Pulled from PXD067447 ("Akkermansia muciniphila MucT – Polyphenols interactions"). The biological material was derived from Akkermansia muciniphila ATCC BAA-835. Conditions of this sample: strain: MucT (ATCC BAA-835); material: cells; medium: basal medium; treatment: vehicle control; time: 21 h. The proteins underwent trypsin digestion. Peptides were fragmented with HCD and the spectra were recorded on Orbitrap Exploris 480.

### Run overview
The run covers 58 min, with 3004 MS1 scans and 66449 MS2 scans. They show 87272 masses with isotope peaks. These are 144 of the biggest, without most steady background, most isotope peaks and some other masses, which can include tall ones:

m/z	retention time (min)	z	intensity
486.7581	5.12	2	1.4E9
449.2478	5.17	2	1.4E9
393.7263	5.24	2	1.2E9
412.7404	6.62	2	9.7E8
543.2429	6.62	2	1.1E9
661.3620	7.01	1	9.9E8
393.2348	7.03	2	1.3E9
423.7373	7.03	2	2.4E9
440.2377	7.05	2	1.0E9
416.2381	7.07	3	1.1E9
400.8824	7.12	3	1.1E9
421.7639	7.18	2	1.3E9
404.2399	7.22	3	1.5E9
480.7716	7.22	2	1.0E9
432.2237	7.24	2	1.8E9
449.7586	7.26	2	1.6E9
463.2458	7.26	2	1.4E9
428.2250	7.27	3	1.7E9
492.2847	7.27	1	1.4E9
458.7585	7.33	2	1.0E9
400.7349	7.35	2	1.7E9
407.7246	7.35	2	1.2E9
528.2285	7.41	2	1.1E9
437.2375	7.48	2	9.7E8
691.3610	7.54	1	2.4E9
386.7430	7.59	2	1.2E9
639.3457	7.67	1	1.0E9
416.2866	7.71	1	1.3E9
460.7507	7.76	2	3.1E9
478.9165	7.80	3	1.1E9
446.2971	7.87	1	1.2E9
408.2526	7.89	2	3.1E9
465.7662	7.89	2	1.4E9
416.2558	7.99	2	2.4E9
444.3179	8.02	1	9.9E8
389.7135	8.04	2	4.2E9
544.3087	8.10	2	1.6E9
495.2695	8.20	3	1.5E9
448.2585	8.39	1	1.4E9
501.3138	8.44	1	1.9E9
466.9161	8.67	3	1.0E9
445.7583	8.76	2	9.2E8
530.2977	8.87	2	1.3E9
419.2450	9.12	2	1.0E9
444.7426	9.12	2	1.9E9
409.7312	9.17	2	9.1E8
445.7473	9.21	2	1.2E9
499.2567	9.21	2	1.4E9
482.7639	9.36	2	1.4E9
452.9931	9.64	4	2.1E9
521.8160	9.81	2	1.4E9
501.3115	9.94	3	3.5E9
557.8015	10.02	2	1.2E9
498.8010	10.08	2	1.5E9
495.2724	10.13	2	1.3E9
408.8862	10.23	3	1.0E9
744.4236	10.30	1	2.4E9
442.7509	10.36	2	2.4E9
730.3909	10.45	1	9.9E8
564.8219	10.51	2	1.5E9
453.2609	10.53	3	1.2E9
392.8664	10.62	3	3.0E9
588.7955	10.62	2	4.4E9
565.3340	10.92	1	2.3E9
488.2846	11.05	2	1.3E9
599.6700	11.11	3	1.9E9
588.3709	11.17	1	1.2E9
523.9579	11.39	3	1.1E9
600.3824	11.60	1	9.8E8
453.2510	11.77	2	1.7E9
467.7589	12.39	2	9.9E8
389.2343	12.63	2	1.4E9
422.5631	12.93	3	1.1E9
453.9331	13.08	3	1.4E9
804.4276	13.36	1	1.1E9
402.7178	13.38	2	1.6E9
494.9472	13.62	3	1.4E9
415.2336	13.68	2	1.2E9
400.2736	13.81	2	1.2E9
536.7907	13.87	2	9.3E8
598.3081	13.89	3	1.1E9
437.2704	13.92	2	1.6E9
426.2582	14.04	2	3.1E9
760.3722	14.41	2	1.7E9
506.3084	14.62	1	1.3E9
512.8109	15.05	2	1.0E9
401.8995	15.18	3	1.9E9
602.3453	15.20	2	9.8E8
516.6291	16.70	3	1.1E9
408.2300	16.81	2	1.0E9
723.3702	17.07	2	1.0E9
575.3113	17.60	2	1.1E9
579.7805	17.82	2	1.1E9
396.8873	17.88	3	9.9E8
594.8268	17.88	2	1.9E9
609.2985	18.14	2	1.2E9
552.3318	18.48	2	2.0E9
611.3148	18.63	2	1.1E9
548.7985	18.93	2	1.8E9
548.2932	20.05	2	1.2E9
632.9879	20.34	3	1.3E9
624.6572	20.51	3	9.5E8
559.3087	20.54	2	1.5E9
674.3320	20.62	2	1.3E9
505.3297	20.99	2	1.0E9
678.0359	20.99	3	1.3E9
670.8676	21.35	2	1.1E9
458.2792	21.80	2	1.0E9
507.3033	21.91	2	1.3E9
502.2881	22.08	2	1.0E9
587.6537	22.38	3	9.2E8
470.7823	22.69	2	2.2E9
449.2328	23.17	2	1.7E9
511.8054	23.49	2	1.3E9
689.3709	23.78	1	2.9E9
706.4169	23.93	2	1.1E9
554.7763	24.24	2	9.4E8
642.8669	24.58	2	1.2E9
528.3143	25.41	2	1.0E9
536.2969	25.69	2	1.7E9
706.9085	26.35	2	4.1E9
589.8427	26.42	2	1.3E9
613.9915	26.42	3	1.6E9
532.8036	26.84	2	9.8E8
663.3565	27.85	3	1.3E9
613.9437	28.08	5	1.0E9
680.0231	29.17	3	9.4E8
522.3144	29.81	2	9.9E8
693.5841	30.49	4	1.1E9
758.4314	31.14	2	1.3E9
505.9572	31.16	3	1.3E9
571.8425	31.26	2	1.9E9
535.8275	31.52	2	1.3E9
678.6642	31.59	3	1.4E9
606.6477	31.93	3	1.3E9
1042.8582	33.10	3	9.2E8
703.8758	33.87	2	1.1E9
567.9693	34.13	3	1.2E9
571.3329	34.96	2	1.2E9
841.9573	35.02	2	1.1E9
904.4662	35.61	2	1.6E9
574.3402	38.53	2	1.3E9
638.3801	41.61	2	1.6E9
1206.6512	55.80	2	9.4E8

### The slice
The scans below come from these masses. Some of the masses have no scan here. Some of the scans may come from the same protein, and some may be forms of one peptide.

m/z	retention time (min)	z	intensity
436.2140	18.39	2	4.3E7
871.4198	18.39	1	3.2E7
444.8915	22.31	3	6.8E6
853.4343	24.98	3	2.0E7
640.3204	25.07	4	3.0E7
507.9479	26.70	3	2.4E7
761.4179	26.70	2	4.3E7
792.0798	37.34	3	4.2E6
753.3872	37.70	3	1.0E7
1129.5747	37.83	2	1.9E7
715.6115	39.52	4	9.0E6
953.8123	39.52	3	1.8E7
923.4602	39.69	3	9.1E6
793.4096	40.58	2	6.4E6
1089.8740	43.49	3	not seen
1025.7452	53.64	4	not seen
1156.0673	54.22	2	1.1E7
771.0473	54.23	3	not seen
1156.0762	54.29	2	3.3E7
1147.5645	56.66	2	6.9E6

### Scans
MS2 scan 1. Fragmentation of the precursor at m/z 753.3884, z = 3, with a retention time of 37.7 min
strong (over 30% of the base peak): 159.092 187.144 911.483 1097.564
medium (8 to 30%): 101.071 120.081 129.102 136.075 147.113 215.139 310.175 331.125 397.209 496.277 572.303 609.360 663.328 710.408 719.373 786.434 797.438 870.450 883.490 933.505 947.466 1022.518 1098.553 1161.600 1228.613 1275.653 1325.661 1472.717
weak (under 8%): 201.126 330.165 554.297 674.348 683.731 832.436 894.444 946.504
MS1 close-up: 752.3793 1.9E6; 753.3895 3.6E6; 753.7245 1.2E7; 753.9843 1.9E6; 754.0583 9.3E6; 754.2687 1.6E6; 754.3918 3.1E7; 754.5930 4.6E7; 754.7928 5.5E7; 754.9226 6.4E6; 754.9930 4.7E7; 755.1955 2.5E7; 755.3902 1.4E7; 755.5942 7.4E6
Peaks accounted for:
187.144 a2
911.483 y8
159.092 immonium W
1097.564 y9
797.438 y7
1325.661 y11
215.139 b2
129.102 y1-H2O
1161.600 b10
933.505 b8
397.209 y3
120.081 immonium F
572.303 b10-H2O 2+
710.408 y6
496.277 y4
786.434 b7
1022.518 y17 2+
663.328 y11 2+
1472.717 y12
1228.613 y10
147.113 y1
609.360 y5
136.075 immonium Y
331.125 int SNE
310.175 y2
894.444 y8-NH3
674.348 b11 2+
201.126 int LS
Leading candidate: TLSNEKIFPMWNSTIVSYK
Estimated confidence: 99%

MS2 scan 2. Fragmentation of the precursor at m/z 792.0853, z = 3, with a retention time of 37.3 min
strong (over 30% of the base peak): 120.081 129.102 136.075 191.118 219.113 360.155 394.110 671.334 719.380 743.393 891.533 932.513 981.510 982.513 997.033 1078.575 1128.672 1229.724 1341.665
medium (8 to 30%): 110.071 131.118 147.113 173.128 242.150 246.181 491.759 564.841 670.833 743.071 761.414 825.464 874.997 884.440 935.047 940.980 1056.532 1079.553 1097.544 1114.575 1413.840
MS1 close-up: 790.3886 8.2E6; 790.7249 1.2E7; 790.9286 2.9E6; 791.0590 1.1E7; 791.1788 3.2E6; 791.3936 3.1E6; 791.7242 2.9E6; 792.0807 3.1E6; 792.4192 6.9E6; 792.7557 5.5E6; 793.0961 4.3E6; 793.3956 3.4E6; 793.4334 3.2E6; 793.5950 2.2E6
Peaks accounted for:
120.081 immonium F
1078.575 y19 2+
136.075 immonium Y
719.380 y19 3+
997.033 y18 2+
129.102 y1-H2O
932.513 y17 2+
191.118 a2
219.113 b2
825.464 y15 2+
761.414 y14 2+
874.997 y16 2+
147.113 y1
1114.575 b20 2+
884.440 b16 2+
940.980 b17 2+
246.181 y2
Leading candidate: FAYEDVKSVVRDEATGLFTVK
Estimated confidence: 99%

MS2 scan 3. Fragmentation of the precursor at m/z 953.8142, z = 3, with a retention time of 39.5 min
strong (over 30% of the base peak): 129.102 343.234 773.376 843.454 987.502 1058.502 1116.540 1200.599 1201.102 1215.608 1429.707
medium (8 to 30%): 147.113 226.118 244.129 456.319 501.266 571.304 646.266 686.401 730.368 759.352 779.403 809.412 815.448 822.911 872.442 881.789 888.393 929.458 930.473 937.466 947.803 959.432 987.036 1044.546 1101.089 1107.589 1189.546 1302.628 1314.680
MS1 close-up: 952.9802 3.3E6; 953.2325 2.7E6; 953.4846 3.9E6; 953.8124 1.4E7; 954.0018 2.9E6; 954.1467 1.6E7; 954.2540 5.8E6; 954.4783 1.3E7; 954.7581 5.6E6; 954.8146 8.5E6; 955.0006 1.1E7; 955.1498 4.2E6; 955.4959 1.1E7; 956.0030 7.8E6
Peaks accounted for:
129.102 y1-H2O
343.234 y3
987.502 y9
1116.540 y10
1215.608 y11
1201.102 y22 2+ isotope
773.376 b14 2+
1058.502 b10
1429.707 y13
1200.599 y22 2+
1189.546 b11
959.432 b9
822.911 b15 2+
456.319 y4
1302.628 b12
147.113 y1
1314.680 y12
244.129 int DK
881.789 y24 3+
815.448 y7
686.401 y6
646.266 b6
779.403 y14 2+
930.473 y8
872.442 b16 2+
888.393 b8
759.352 b7
947.803 precursor-H2O 3+
1107.589 y20 2+
Leading candidate: TDDKGELEAVMLKDVVEGDETELPVK
Estimated confidence: 99%

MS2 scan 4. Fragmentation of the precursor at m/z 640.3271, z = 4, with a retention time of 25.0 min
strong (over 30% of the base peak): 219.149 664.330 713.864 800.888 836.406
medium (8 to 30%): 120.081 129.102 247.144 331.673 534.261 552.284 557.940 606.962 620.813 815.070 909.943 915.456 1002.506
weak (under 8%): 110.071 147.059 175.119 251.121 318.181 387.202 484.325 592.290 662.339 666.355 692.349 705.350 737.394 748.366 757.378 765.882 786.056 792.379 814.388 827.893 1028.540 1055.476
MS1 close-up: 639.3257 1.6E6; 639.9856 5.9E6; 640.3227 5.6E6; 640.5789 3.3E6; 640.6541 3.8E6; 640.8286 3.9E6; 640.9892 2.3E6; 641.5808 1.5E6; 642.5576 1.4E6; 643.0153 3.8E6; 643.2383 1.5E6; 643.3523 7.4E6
Peaks accounted for:
120.081 immonium F
915.456 b9
765.882 y13 2+
175.119 y1
757.378 b7
387.202 y3-H2O
1055.476 y9
592.290 y10 2+
692.349 y12 2+
1028.540 b10
Leading candidate: SVVRDEATGLFTVKTSGQNYETR
Estimated confidence: 90%

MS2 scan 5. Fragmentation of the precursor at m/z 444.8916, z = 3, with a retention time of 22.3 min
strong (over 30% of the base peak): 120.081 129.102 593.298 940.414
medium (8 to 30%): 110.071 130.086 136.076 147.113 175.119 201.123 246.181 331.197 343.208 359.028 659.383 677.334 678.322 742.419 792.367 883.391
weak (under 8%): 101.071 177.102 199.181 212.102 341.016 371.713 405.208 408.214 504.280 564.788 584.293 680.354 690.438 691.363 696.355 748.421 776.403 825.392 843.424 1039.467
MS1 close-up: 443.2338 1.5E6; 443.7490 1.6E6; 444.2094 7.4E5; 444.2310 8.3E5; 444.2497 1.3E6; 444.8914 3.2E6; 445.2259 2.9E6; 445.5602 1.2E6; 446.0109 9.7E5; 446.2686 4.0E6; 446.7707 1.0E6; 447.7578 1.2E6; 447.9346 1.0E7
Peaks accounted for:
120.081 immonium F
593.298 y10 2+
129.102 y1-H2O
246.181 y2
147.113 y1
136.076 immonium Y
130.086 y1-NH3
564.788 y9 2+
680.354 b6
584.293 y10-H2O 2+
177.102 a2
Leading candidate: FGTRFAYEDVK
Estimated confidence: 99%

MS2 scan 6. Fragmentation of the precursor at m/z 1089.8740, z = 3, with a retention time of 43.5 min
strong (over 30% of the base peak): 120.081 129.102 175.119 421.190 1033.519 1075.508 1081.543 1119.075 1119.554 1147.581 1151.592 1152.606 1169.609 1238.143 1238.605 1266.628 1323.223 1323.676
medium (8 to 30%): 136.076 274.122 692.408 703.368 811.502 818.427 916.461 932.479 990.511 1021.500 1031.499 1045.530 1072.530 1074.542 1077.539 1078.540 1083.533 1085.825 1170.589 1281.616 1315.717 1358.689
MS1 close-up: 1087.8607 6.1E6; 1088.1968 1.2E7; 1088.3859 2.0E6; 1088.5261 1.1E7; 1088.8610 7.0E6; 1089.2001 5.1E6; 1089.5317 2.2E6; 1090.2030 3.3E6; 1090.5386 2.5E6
Peaks accounted for:
1266.628 y23 2+
175.119 y1
120.081 immonium F
421.190 b3
1358.689 y25 2+
136.076 immonium Y
274.122 b2
692.408 y6
Leading candidate: C[Propionamide]VFMAIGHTPNTSFLGDLVDRDDAGYIIR
Estimated confidence: 40%
Not ruled out: anything else (confidence 60%)

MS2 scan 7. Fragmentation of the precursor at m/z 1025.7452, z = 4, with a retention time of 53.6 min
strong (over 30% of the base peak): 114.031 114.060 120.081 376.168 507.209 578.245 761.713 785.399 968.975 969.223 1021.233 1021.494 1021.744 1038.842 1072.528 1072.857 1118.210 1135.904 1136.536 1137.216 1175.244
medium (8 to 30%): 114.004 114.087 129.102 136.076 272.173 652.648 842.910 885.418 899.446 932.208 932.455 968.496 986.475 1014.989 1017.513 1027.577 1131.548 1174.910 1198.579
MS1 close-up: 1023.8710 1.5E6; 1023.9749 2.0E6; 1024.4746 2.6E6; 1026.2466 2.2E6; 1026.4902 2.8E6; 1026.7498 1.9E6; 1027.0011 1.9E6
Peaks accounted for:
1038.842 y28 3+
1137.216 y31 3+
1021.744 precursor-NH3 4+ isotope
1072.857 y29 3+ isotope
1021.494 precursor-NH3 4+
578.245 b5
1175.244 y32 3+ isotope
785.399 y14 2+
507.209 b4
376.168 b3
761.713 y20 3+
1072.528 y29 3+
1021.233 precursor-H2O 4+
120.081 immonium F
1118.210 y30 3+
652.648 y17 3+
986.475 b9
1198.579 y33 3+
1174.910 y32 3+
136.076 immonium Y
885.418 b8
842.910 y15 2+
Leading candidate: [Delta:H(2)C(2)]-CVFMAIGHTPNTSFLGDLVDRDDAGYIIRETGMMATR
Estimated confidence: 40%
Not ruled out: anything else (confidence 60%)

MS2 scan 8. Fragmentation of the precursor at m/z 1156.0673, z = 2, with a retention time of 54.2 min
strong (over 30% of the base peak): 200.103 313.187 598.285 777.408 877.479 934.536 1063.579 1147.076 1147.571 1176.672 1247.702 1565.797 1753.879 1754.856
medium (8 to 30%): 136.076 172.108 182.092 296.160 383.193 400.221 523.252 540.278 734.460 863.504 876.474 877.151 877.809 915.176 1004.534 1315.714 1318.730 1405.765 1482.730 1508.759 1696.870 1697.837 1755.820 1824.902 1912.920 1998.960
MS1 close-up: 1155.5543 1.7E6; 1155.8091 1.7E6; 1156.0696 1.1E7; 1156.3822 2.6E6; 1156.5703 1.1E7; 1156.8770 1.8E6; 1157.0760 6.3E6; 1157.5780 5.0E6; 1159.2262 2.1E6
Peaks accounted for:
1147.571 precursor-NH3 2+
313.187 b3
1565.797 y15
200.103 b2
1063.579 y9
1147.076 precursor-H2O 2+
598.285 b7-NH3
1247.702 y11
1753.879 y17
934.536 y8
1176.672 y10
1405.765 y13
296.160 b3-NH3
383.193 b4-NH3
1508.759 y14
172.108 a2
734.460 y6
136.076 immonium Y
1318.730 y12
1998.960 y20
1696.870 y16
863.504 y7
400.221 b4
540.278 b6-H2O
1824.902 y18
182.092 b2-H2O
Leading candidate: QAISSAGMGCSAAIEAERYLLGL
Estimated confidence: 90%

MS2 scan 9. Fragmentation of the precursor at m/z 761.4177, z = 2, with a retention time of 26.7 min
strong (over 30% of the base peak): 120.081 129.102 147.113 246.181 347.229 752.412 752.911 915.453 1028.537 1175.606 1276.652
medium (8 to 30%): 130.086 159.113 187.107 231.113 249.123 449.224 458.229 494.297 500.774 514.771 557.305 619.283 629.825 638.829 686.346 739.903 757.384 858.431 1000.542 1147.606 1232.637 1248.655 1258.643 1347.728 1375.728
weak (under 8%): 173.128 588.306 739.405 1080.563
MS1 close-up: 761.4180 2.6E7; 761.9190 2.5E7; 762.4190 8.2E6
Relative to scan 2, this peptide measures about 852.41 Da lighter. Recurring here: scan 2's y1 and y2. Shifted by that mass, divided by the ion's charge: that scan's b16 2+ to 458.229 (b9 2+ here), b17 2+ to 514.771 (b10 2+ here).
Peaks accounted for:
1028.537 b10
147.113 y1
120.081 immonium F
915.453 b9
129.102 y1-H2O
246.181 y2
1175.606 b11
1276.652 b12
347.229 y3
752.911 precursor-NH3 2+
752.412 precursor-H2O 2+
130.086 y1-NH3
1258.643 b12-H2O
1375.728 b13
1147.606 a11
1000.542 a10
494.297 y4
638.829 b12 2+
1347.728 a13
629.825 b12-H2O 2+
514.771 b10 2+
858.431 b8
231.113 int FT-H2O
1248.655 a12
757.384 b7
159.113 a2
686.346 b6
449.224 b9-H2O 2+
458.229 b9 2+
187.107 b2
557.305 b5
249.123 int FT
588.306 b11 2+
1080.563 y10
Leading candidate: SVVRDEATGLFTVK
Estimated confidence: 99%

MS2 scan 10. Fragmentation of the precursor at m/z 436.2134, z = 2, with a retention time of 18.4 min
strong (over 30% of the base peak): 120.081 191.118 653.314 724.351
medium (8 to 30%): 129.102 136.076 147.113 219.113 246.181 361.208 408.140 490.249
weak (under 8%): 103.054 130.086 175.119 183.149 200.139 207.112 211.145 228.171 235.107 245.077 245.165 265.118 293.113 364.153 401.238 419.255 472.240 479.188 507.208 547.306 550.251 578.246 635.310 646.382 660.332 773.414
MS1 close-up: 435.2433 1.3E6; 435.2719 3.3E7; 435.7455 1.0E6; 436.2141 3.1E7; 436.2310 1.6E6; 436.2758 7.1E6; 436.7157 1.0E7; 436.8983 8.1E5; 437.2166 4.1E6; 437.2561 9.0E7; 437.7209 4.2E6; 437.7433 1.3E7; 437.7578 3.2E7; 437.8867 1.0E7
Compared with scan 5, this peptide measures about 461.24 Da lighter. Recurring here: that scan's y1 and y2. Shifted by that mass: that scan's b6 to 219.113 (b2 here).
Peaks accounted for:
120.081 immonium F
653.314 y5
724.351 y6
191.118 a2
246.181 y2
408.140 int YED
136.076 immonium Y
219.113 b2
147.113 y1
361.208 y3
490.249 y4
129.102 y1-H2O
293.113 int YE
130.086 y1-NH3
235.107 int AY
207.112 int AY-CO
507.208 int YEDV
472.240 y4-H2O
265.118 int YE-CO
245.077 int ED
228.171 y2-H2O
364.153 int AYE
Leading candidate: FAYEDVK
Estimated confidence: 99%

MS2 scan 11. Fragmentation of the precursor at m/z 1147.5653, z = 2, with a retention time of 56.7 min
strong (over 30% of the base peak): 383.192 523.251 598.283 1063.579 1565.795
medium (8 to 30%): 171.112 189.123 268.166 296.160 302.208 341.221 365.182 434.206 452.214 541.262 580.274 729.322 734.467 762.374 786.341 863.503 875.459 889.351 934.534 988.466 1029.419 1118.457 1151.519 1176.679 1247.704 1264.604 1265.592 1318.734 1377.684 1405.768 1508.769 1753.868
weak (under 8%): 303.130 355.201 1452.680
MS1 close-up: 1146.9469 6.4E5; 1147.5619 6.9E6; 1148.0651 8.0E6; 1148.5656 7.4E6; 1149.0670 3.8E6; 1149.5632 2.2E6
Relative to scan 8, this peptide measures about 17.00 Da lighter. Recurring here: scan 8's y9, y10, y11, y12, y13, y14, y15 and y17.
Peaks accounted for:
598.283 b7
1063.579 y9
523.251 b6-H2O
383.192 b4
1565.795 y15
934.534 y8
296.160 b3
1247.704 y11
729.322 b8
452.214 b5-H2O
1176.679 y10
1405.768 y13
580.274 b7-H2O
734.467 y6
268.166 a3
302.208 y3
1753.868 y17
541.262 b6
863.503 y7
1029.419 b12-H2O
786.341 b9
1318.734 y12
1508.769 y14
171.112 y2-H2O
365.182 b4-H2O
889.351 b10
1118.457 b13
189.123 y2
303.130 int SSAG
Leading candidate: [Gln->pyro-Glu]-QAISSAGMGCSAAIEAERYLLGL
Estimated confidence: 99%

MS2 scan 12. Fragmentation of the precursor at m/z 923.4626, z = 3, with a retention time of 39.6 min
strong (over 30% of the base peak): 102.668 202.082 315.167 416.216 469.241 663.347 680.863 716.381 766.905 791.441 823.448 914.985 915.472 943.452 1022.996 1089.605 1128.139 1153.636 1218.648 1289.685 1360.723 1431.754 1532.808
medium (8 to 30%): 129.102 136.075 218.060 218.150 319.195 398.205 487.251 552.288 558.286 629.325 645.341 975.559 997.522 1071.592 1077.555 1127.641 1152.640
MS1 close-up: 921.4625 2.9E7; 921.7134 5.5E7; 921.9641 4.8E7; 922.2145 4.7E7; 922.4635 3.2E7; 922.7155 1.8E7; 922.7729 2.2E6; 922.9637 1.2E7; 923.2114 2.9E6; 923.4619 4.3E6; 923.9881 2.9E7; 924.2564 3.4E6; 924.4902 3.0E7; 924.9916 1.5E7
Peaks accounted for: nothing assigned
Leading candidate: unknown
A peptide near this m/z would explain some peaks: SNITAAAENAIKSWATAK (2+), giving b2 202.082, y2 218.150, b3 315.167, y3 319.195, b4 416.216, b5 487.251, b6 558.286, b7 629.325, y6 663.347, y7 791.441, b10 943.452, y9 975.559, y10 1089.605, y11 1218.648, y12 1289.685, y13 1360.723, y14 1431.754, y15 1532.808

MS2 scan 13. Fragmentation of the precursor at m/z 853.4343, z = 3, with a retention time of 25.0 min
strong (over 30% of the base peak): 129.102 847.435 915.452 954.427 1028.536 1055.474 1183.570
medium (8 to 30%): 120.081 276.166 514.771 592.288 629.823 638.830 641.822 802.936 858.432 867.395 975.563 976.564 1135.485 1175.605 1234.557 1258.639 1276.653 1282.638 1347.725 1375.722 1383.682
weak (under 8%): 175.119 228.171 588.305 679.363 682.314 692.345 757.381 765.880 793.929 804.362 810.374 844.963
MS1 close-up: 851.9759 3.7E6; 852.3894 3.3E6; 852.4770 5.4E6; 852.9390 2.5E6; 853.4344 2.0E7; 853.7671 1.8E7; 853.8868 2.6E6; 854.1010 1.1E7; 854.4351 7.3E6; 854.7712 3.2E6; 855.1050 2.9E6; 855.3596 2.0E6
Same neutral mass as scan 4, in a different charge state and at about the same time. Shared peaks include scan 4's b7, b9, b10, y1, y9, y10 2+, y12 2+ and y13 2+.
Peaks accounted for:
1055.474 y9
1183.570 y10
954.427 y8
1028.536 b10
847.435 precursor-H2O 3+
915.452 b9
592.288 y10 2+
1375.722 b13
867.395 y7
120.081 immonium F
1175.605 b11
1276.653 b12
802.936 b15 2+
276.166 y2
629.823 b12-H2O 2+
1282.638 y11
1258.639 b12-H2O
638.830 b12 2+
514.771 b10 2+
1347.725 a13
641.822 y11 2+
1383.682 y12
858.432 b8
228.171 int VK
692.345 y12 2+
588.305 b11 2+
682.314 y5
765.880 y13 2+
757.381 b7
175.119 y1
793.929 b15-H2O 2+
810.374 y6
679.363 b13-H2O 2+
Leading candidate: SVVRDEATGLFTVKTSGQNYETR
Estimated confidence: 99%

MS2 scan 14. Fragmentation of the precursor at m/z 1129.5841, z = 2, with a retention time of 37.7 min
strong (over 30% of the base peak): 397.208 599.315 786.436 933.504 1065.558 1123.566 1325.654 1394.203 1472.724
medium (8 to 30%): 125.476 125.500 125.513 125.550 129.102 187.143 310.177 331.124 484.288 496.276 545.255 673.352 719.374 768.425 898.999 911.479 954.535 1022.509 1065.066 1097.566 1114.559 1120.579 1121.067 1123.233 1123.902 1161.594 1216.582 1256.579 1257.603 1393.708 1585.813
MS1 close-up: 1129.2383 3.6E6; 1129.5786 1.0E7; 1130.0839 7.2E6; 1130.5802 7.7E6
The same neutral mass as scan 1, in a different charge state and at about the same time. Shared peaks include scan 1's y2, y3, y4, y8, y9, y11, y12 and y17 2+.
Peaks accounted for:
1325.654 y11
1472.724 y12
786.436 b7
933.504 b8
397.208 y3
545.255 b5
1585.813 y13
496.276 y4
673.352 b6
768.425 b7-H2O
129.102 y1-H2O
1121.067 precursor-NH3 2+
911.479 y8
1120.579 precursor-H2O 2+
187.143 a2
331.124 int SNE
310.177 y2
1022.509 y17 2+
1097.566 y9
1161.594 b10
Leading candidate: TLSNEKIFPMWNSTIVSYK
Estimated confidence: 99%
Likely interfering peptide: LRVDDGGNGIGSDGFEWSGLRLEGPGGTVPLTR (3+), giving b4 484.288, b5 599.315, y10 954.535, b13 1256.579

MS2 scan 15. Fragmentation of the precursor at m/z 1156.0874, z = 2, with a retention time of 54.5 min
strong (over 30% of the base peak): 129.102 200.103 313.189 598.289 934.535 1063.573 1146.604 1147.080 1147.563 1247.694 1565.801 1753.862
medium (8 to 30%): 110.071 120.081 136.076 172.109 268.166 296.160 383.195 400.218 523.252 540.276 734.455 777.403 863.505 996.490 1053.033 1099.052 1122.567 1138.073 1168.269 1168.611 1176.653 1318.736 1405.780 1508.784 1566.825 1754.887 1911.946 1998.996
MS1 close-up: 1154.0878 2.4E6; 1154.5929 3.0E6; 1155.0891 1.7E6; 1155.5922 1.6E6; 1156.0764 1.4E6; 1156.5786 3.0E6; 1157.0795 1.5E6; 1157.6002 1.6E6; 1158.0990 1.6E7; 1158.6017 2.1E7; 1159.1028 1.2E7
Same precursor as scan 8 and at about the same time. The peaks in common include that scan's y10, y11, y12, y13, y14, y15, y17 and y20.
Peaks accounted for:
1147.080 precursor-H2O 2+
1147.563 precursor-NH3 2+
1565.801 y15
313.189 b3
1063.573 y9
200.103 b2
1753.862 y17
1247.694 y11
598.289 b7-NH3
934.535 y8
1405.780 y13
1176.653 y10
1998.996 y20
1318.736 y12
734.455 y6
1508.784 y14
383.195 b4-NH3
863.505 y7
296.160 b3-NH3
400.218 b4
172.109 a2
540.276 b6-H2O
1911.946 y19
136.076 immonium Y
Leading candidate: QAISSAGMGCSAAIEAERYLLGL
Estimated confidence: 90%

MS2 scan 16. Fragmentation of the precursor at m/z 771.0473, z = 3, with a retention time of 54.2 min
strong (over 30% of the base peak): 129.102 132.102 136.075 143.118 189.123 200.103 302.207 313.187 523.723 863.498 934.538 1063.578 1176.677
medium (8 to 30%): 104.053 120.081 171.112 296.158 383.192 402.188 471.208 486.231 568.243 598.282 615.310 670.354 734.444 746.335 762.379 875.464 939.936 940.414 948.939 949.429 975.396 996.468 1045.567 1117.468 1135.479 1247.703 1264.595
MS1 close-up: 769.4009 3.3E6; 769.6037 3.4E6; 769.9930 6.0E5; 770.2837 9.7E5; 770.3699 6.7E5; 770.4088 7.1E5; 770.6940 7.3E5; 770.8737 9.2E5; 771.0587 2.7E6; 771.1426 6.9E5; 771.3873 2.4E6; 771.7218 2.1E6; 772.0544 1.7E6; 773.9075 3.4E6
Same neutral mass as scan 8, at another charge and at about the same time. Shared peaks include scan 8's b2, b3, y7, y8, y9 and y11.
Peaks accounted for:
189.123 y2
1063.578 y9
934.538 y8
132.102 y1
313.187 b3
302.207 y3
200.103 b2
863.498 y7
136.075 immonium Y
171.112 y2-H2O
1135.479 b13
615.310 b7
996.468 b20-H2O 2+
598.282 b7-NH3
1247.703 y11
975.396 b11-H2O
104.053 immonium M
940.414 b19-NH3 2+
1117.468 b13-H2O
1045.567 y9-H2O
948.939 b19 2+
383.192 b4-NH3
296.158 b3-NH3
486.231 int EAER
Leading candidate: QAISSAGMGCSAAIEAERYLLGL
Estimated confidence: 90%

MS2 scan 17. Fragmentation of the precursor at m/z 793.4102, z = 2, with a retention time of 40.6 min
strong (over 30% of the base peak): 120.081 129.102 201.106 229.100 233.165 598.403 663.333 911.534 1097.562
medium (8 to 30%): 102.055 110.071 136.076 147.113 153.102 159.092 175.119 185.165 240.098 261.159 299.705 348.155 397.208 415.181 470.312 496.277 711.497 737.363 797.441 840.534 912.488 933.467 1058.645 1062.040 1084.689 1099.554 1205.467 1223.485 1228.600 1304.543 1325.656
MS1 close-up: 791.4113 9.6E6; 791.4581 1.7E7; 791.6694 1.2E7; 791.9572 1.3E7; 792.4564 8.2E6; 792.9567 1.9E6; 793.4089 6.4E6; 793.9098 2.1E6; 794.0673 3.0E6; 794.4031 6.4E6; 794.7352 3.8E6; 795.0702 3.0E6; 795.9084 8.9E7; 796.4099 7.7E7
Compared with scan 1, this peptide measures about 672.34 Da lighter. Recurring here: that scan's y1, y3, y4, y7, y9, y10, y11 and y11 2+. Moved by the same mass: that scan's b8 to 261.159 (b2 here).
Peaks accounted for:
1097.562 y9
120.081 immonium F
663.333 y11 2+
201.106 int PM-CO
233.165 a2
129.102 y1-H2O
229.100 int PM
1325.656 y11
1228.600 y10
397.208 y3
136.076 immonium Y
261.159 b2
797.441 y7
159.092 immonium W
496.277 y4
147.113 y1
415.181 int PMW
Leading candidate: IFPMWNSTIVSYK
Estimated confidence: 99%

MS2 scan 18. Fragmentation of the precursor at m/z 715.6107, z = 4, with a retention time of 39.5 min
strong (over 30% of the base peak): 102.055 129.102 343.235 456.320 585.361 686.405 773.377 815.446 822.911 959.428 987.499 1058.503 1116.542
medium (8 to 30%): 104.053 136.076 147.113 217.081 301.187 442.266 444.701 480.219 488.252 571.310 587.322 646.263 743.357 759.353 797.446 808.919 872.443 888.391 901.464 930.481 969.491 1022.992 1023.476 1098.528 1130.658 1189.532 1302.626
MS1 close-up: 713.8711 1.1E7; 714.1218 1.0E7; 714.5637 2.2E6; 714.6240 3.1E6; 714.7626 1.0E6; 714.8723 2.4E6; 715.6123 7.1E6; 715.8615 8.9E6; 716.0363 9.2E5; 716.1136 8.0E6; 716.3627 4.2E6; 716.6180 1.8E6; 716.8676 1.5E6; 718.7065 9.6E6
The same neutral mass as scan 3, in a different charge state and at about the same time. Shared peaks include scan 3's y1, y3, y4, y6, y7, y8, y9 and y10.
Peaks accounted for:
343.235 y3
686.405 y6
773.377 b14 2+
987.499 y9
102.055 immonium E
822.911 b15 2+
959.428 b9
129.102 y1-H2O
815.446 y7
1058.503 b10
456.320 y4
585.361 y5
1116.542 y10
872.443 b16 2+
888.391 b8
147.113 y1
759.353 b7
480.219 b9 2+
646.263 b6
930.481 y8
1022.992 b19 2+
104.053 immonium M
901.464 y16 2+
1189.532 b11
969.491 y9-H2O
797.446 y7-H2O
1098.528 y10-H2O
444.701 b8 2+
442.266 int KDVV
1302.626 b12
488.252 int MLKD
217.081 b2
Leading candidate: TDDKGELEAVMLKDVVEGDETELPVK
Estimated confidence: 99%

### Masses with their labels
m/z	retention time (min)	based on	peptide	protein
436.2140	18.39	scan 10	FAYEDVK	Thioredoxin reductase (B2URK9)
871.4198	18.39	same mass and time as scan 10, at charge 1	FAYEDVK	Thioredoxin reductase (B2URK9)
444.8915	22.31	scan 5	FGTRFAYEDVK	Thioredoxin reductase (B2URK9)
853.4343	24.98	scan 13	SVVRDEATGLFTVKTSGQNYETR	Thioredoxin reductase (B2URK9)
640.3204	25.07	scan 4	SVVRDEATGLFTVKTSGQNYETR	Thioredoxin reductase (B2URK9)
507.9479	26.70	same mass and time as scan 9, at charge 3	SVVRDEATGLFTVK	Thioredoxin reductase (B2URK9)
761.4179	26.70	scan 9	SVVRDEATGLFTVK	Thioredoxin reductase (B2URK9)
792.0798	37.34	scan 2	FAYEDVKSVVRDEATGLFTVK	Thioredoxin reductase (B2URK9)
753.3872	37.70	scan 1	TLSNEKIFPMWNSTIVSYK	Thioredoxin reductase (B2URK9)
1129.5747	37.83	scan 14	TLSNEKIFPMWNSTIVSYK	Thioredoxin reductase (B2URK9)
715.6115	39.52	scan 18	TDDKGELEAVMLKDVVEGDETELPVK	Thioredoxin reductase (B2URK9)
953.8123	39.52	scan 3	TDDKGELEAVMLKDVVEGDETELPVK	Thioredoxin reductase (B2URK9)
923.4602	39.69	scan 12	no label	-
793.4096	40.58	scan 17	IFPMWNSTIVSYK	Thioredoxin reductase (B2URK9)
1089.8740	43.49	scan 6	C[Propionamide]VFMAIGHTPNTSFLGDLVDRDDAGYIIR (only a guess)	Thioredoxin reductase (B2URK9), if the peptide is right
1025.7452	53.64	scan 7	[Delta:H(2)C(2)]-CVFMAIGHTPNTSFLGDLVDRDDAGYIIRETGMMATR (only a guess)	Thioredoxin reductase (B2URK9), if the peptide is right
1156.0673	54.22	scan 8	QAISSAGMGCSAAIEAERYLLGL	Thioredoxin reductase (B2URK9)
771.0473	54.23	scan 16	QAISSAGMGCSAAIEAERYLLGL	Thioredoxin reductase (B2URK9)
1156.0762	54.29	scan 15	QAISSAGMGCSAAIEAERYLLGL	Thioredoxin reductase (B2URK9)
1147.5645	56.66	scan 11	[Gln->pyro-Glu]-QAISSAGMGCSAAIEAERYLLGL	Thioredoxin reductase (B2URK9)

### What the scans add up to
- Scans 1, 2, 3, 4, 5, 8, 9, 10, 11, 13, 14, 15, 16, 17 and 18: 9 peptides of Thioredoxin reductase (Amuc_1269, B2URK9). These scans cover residues 72-105, 189-233 and 287-309 of its 309 residues. Scans 6 and 7 may belong here too.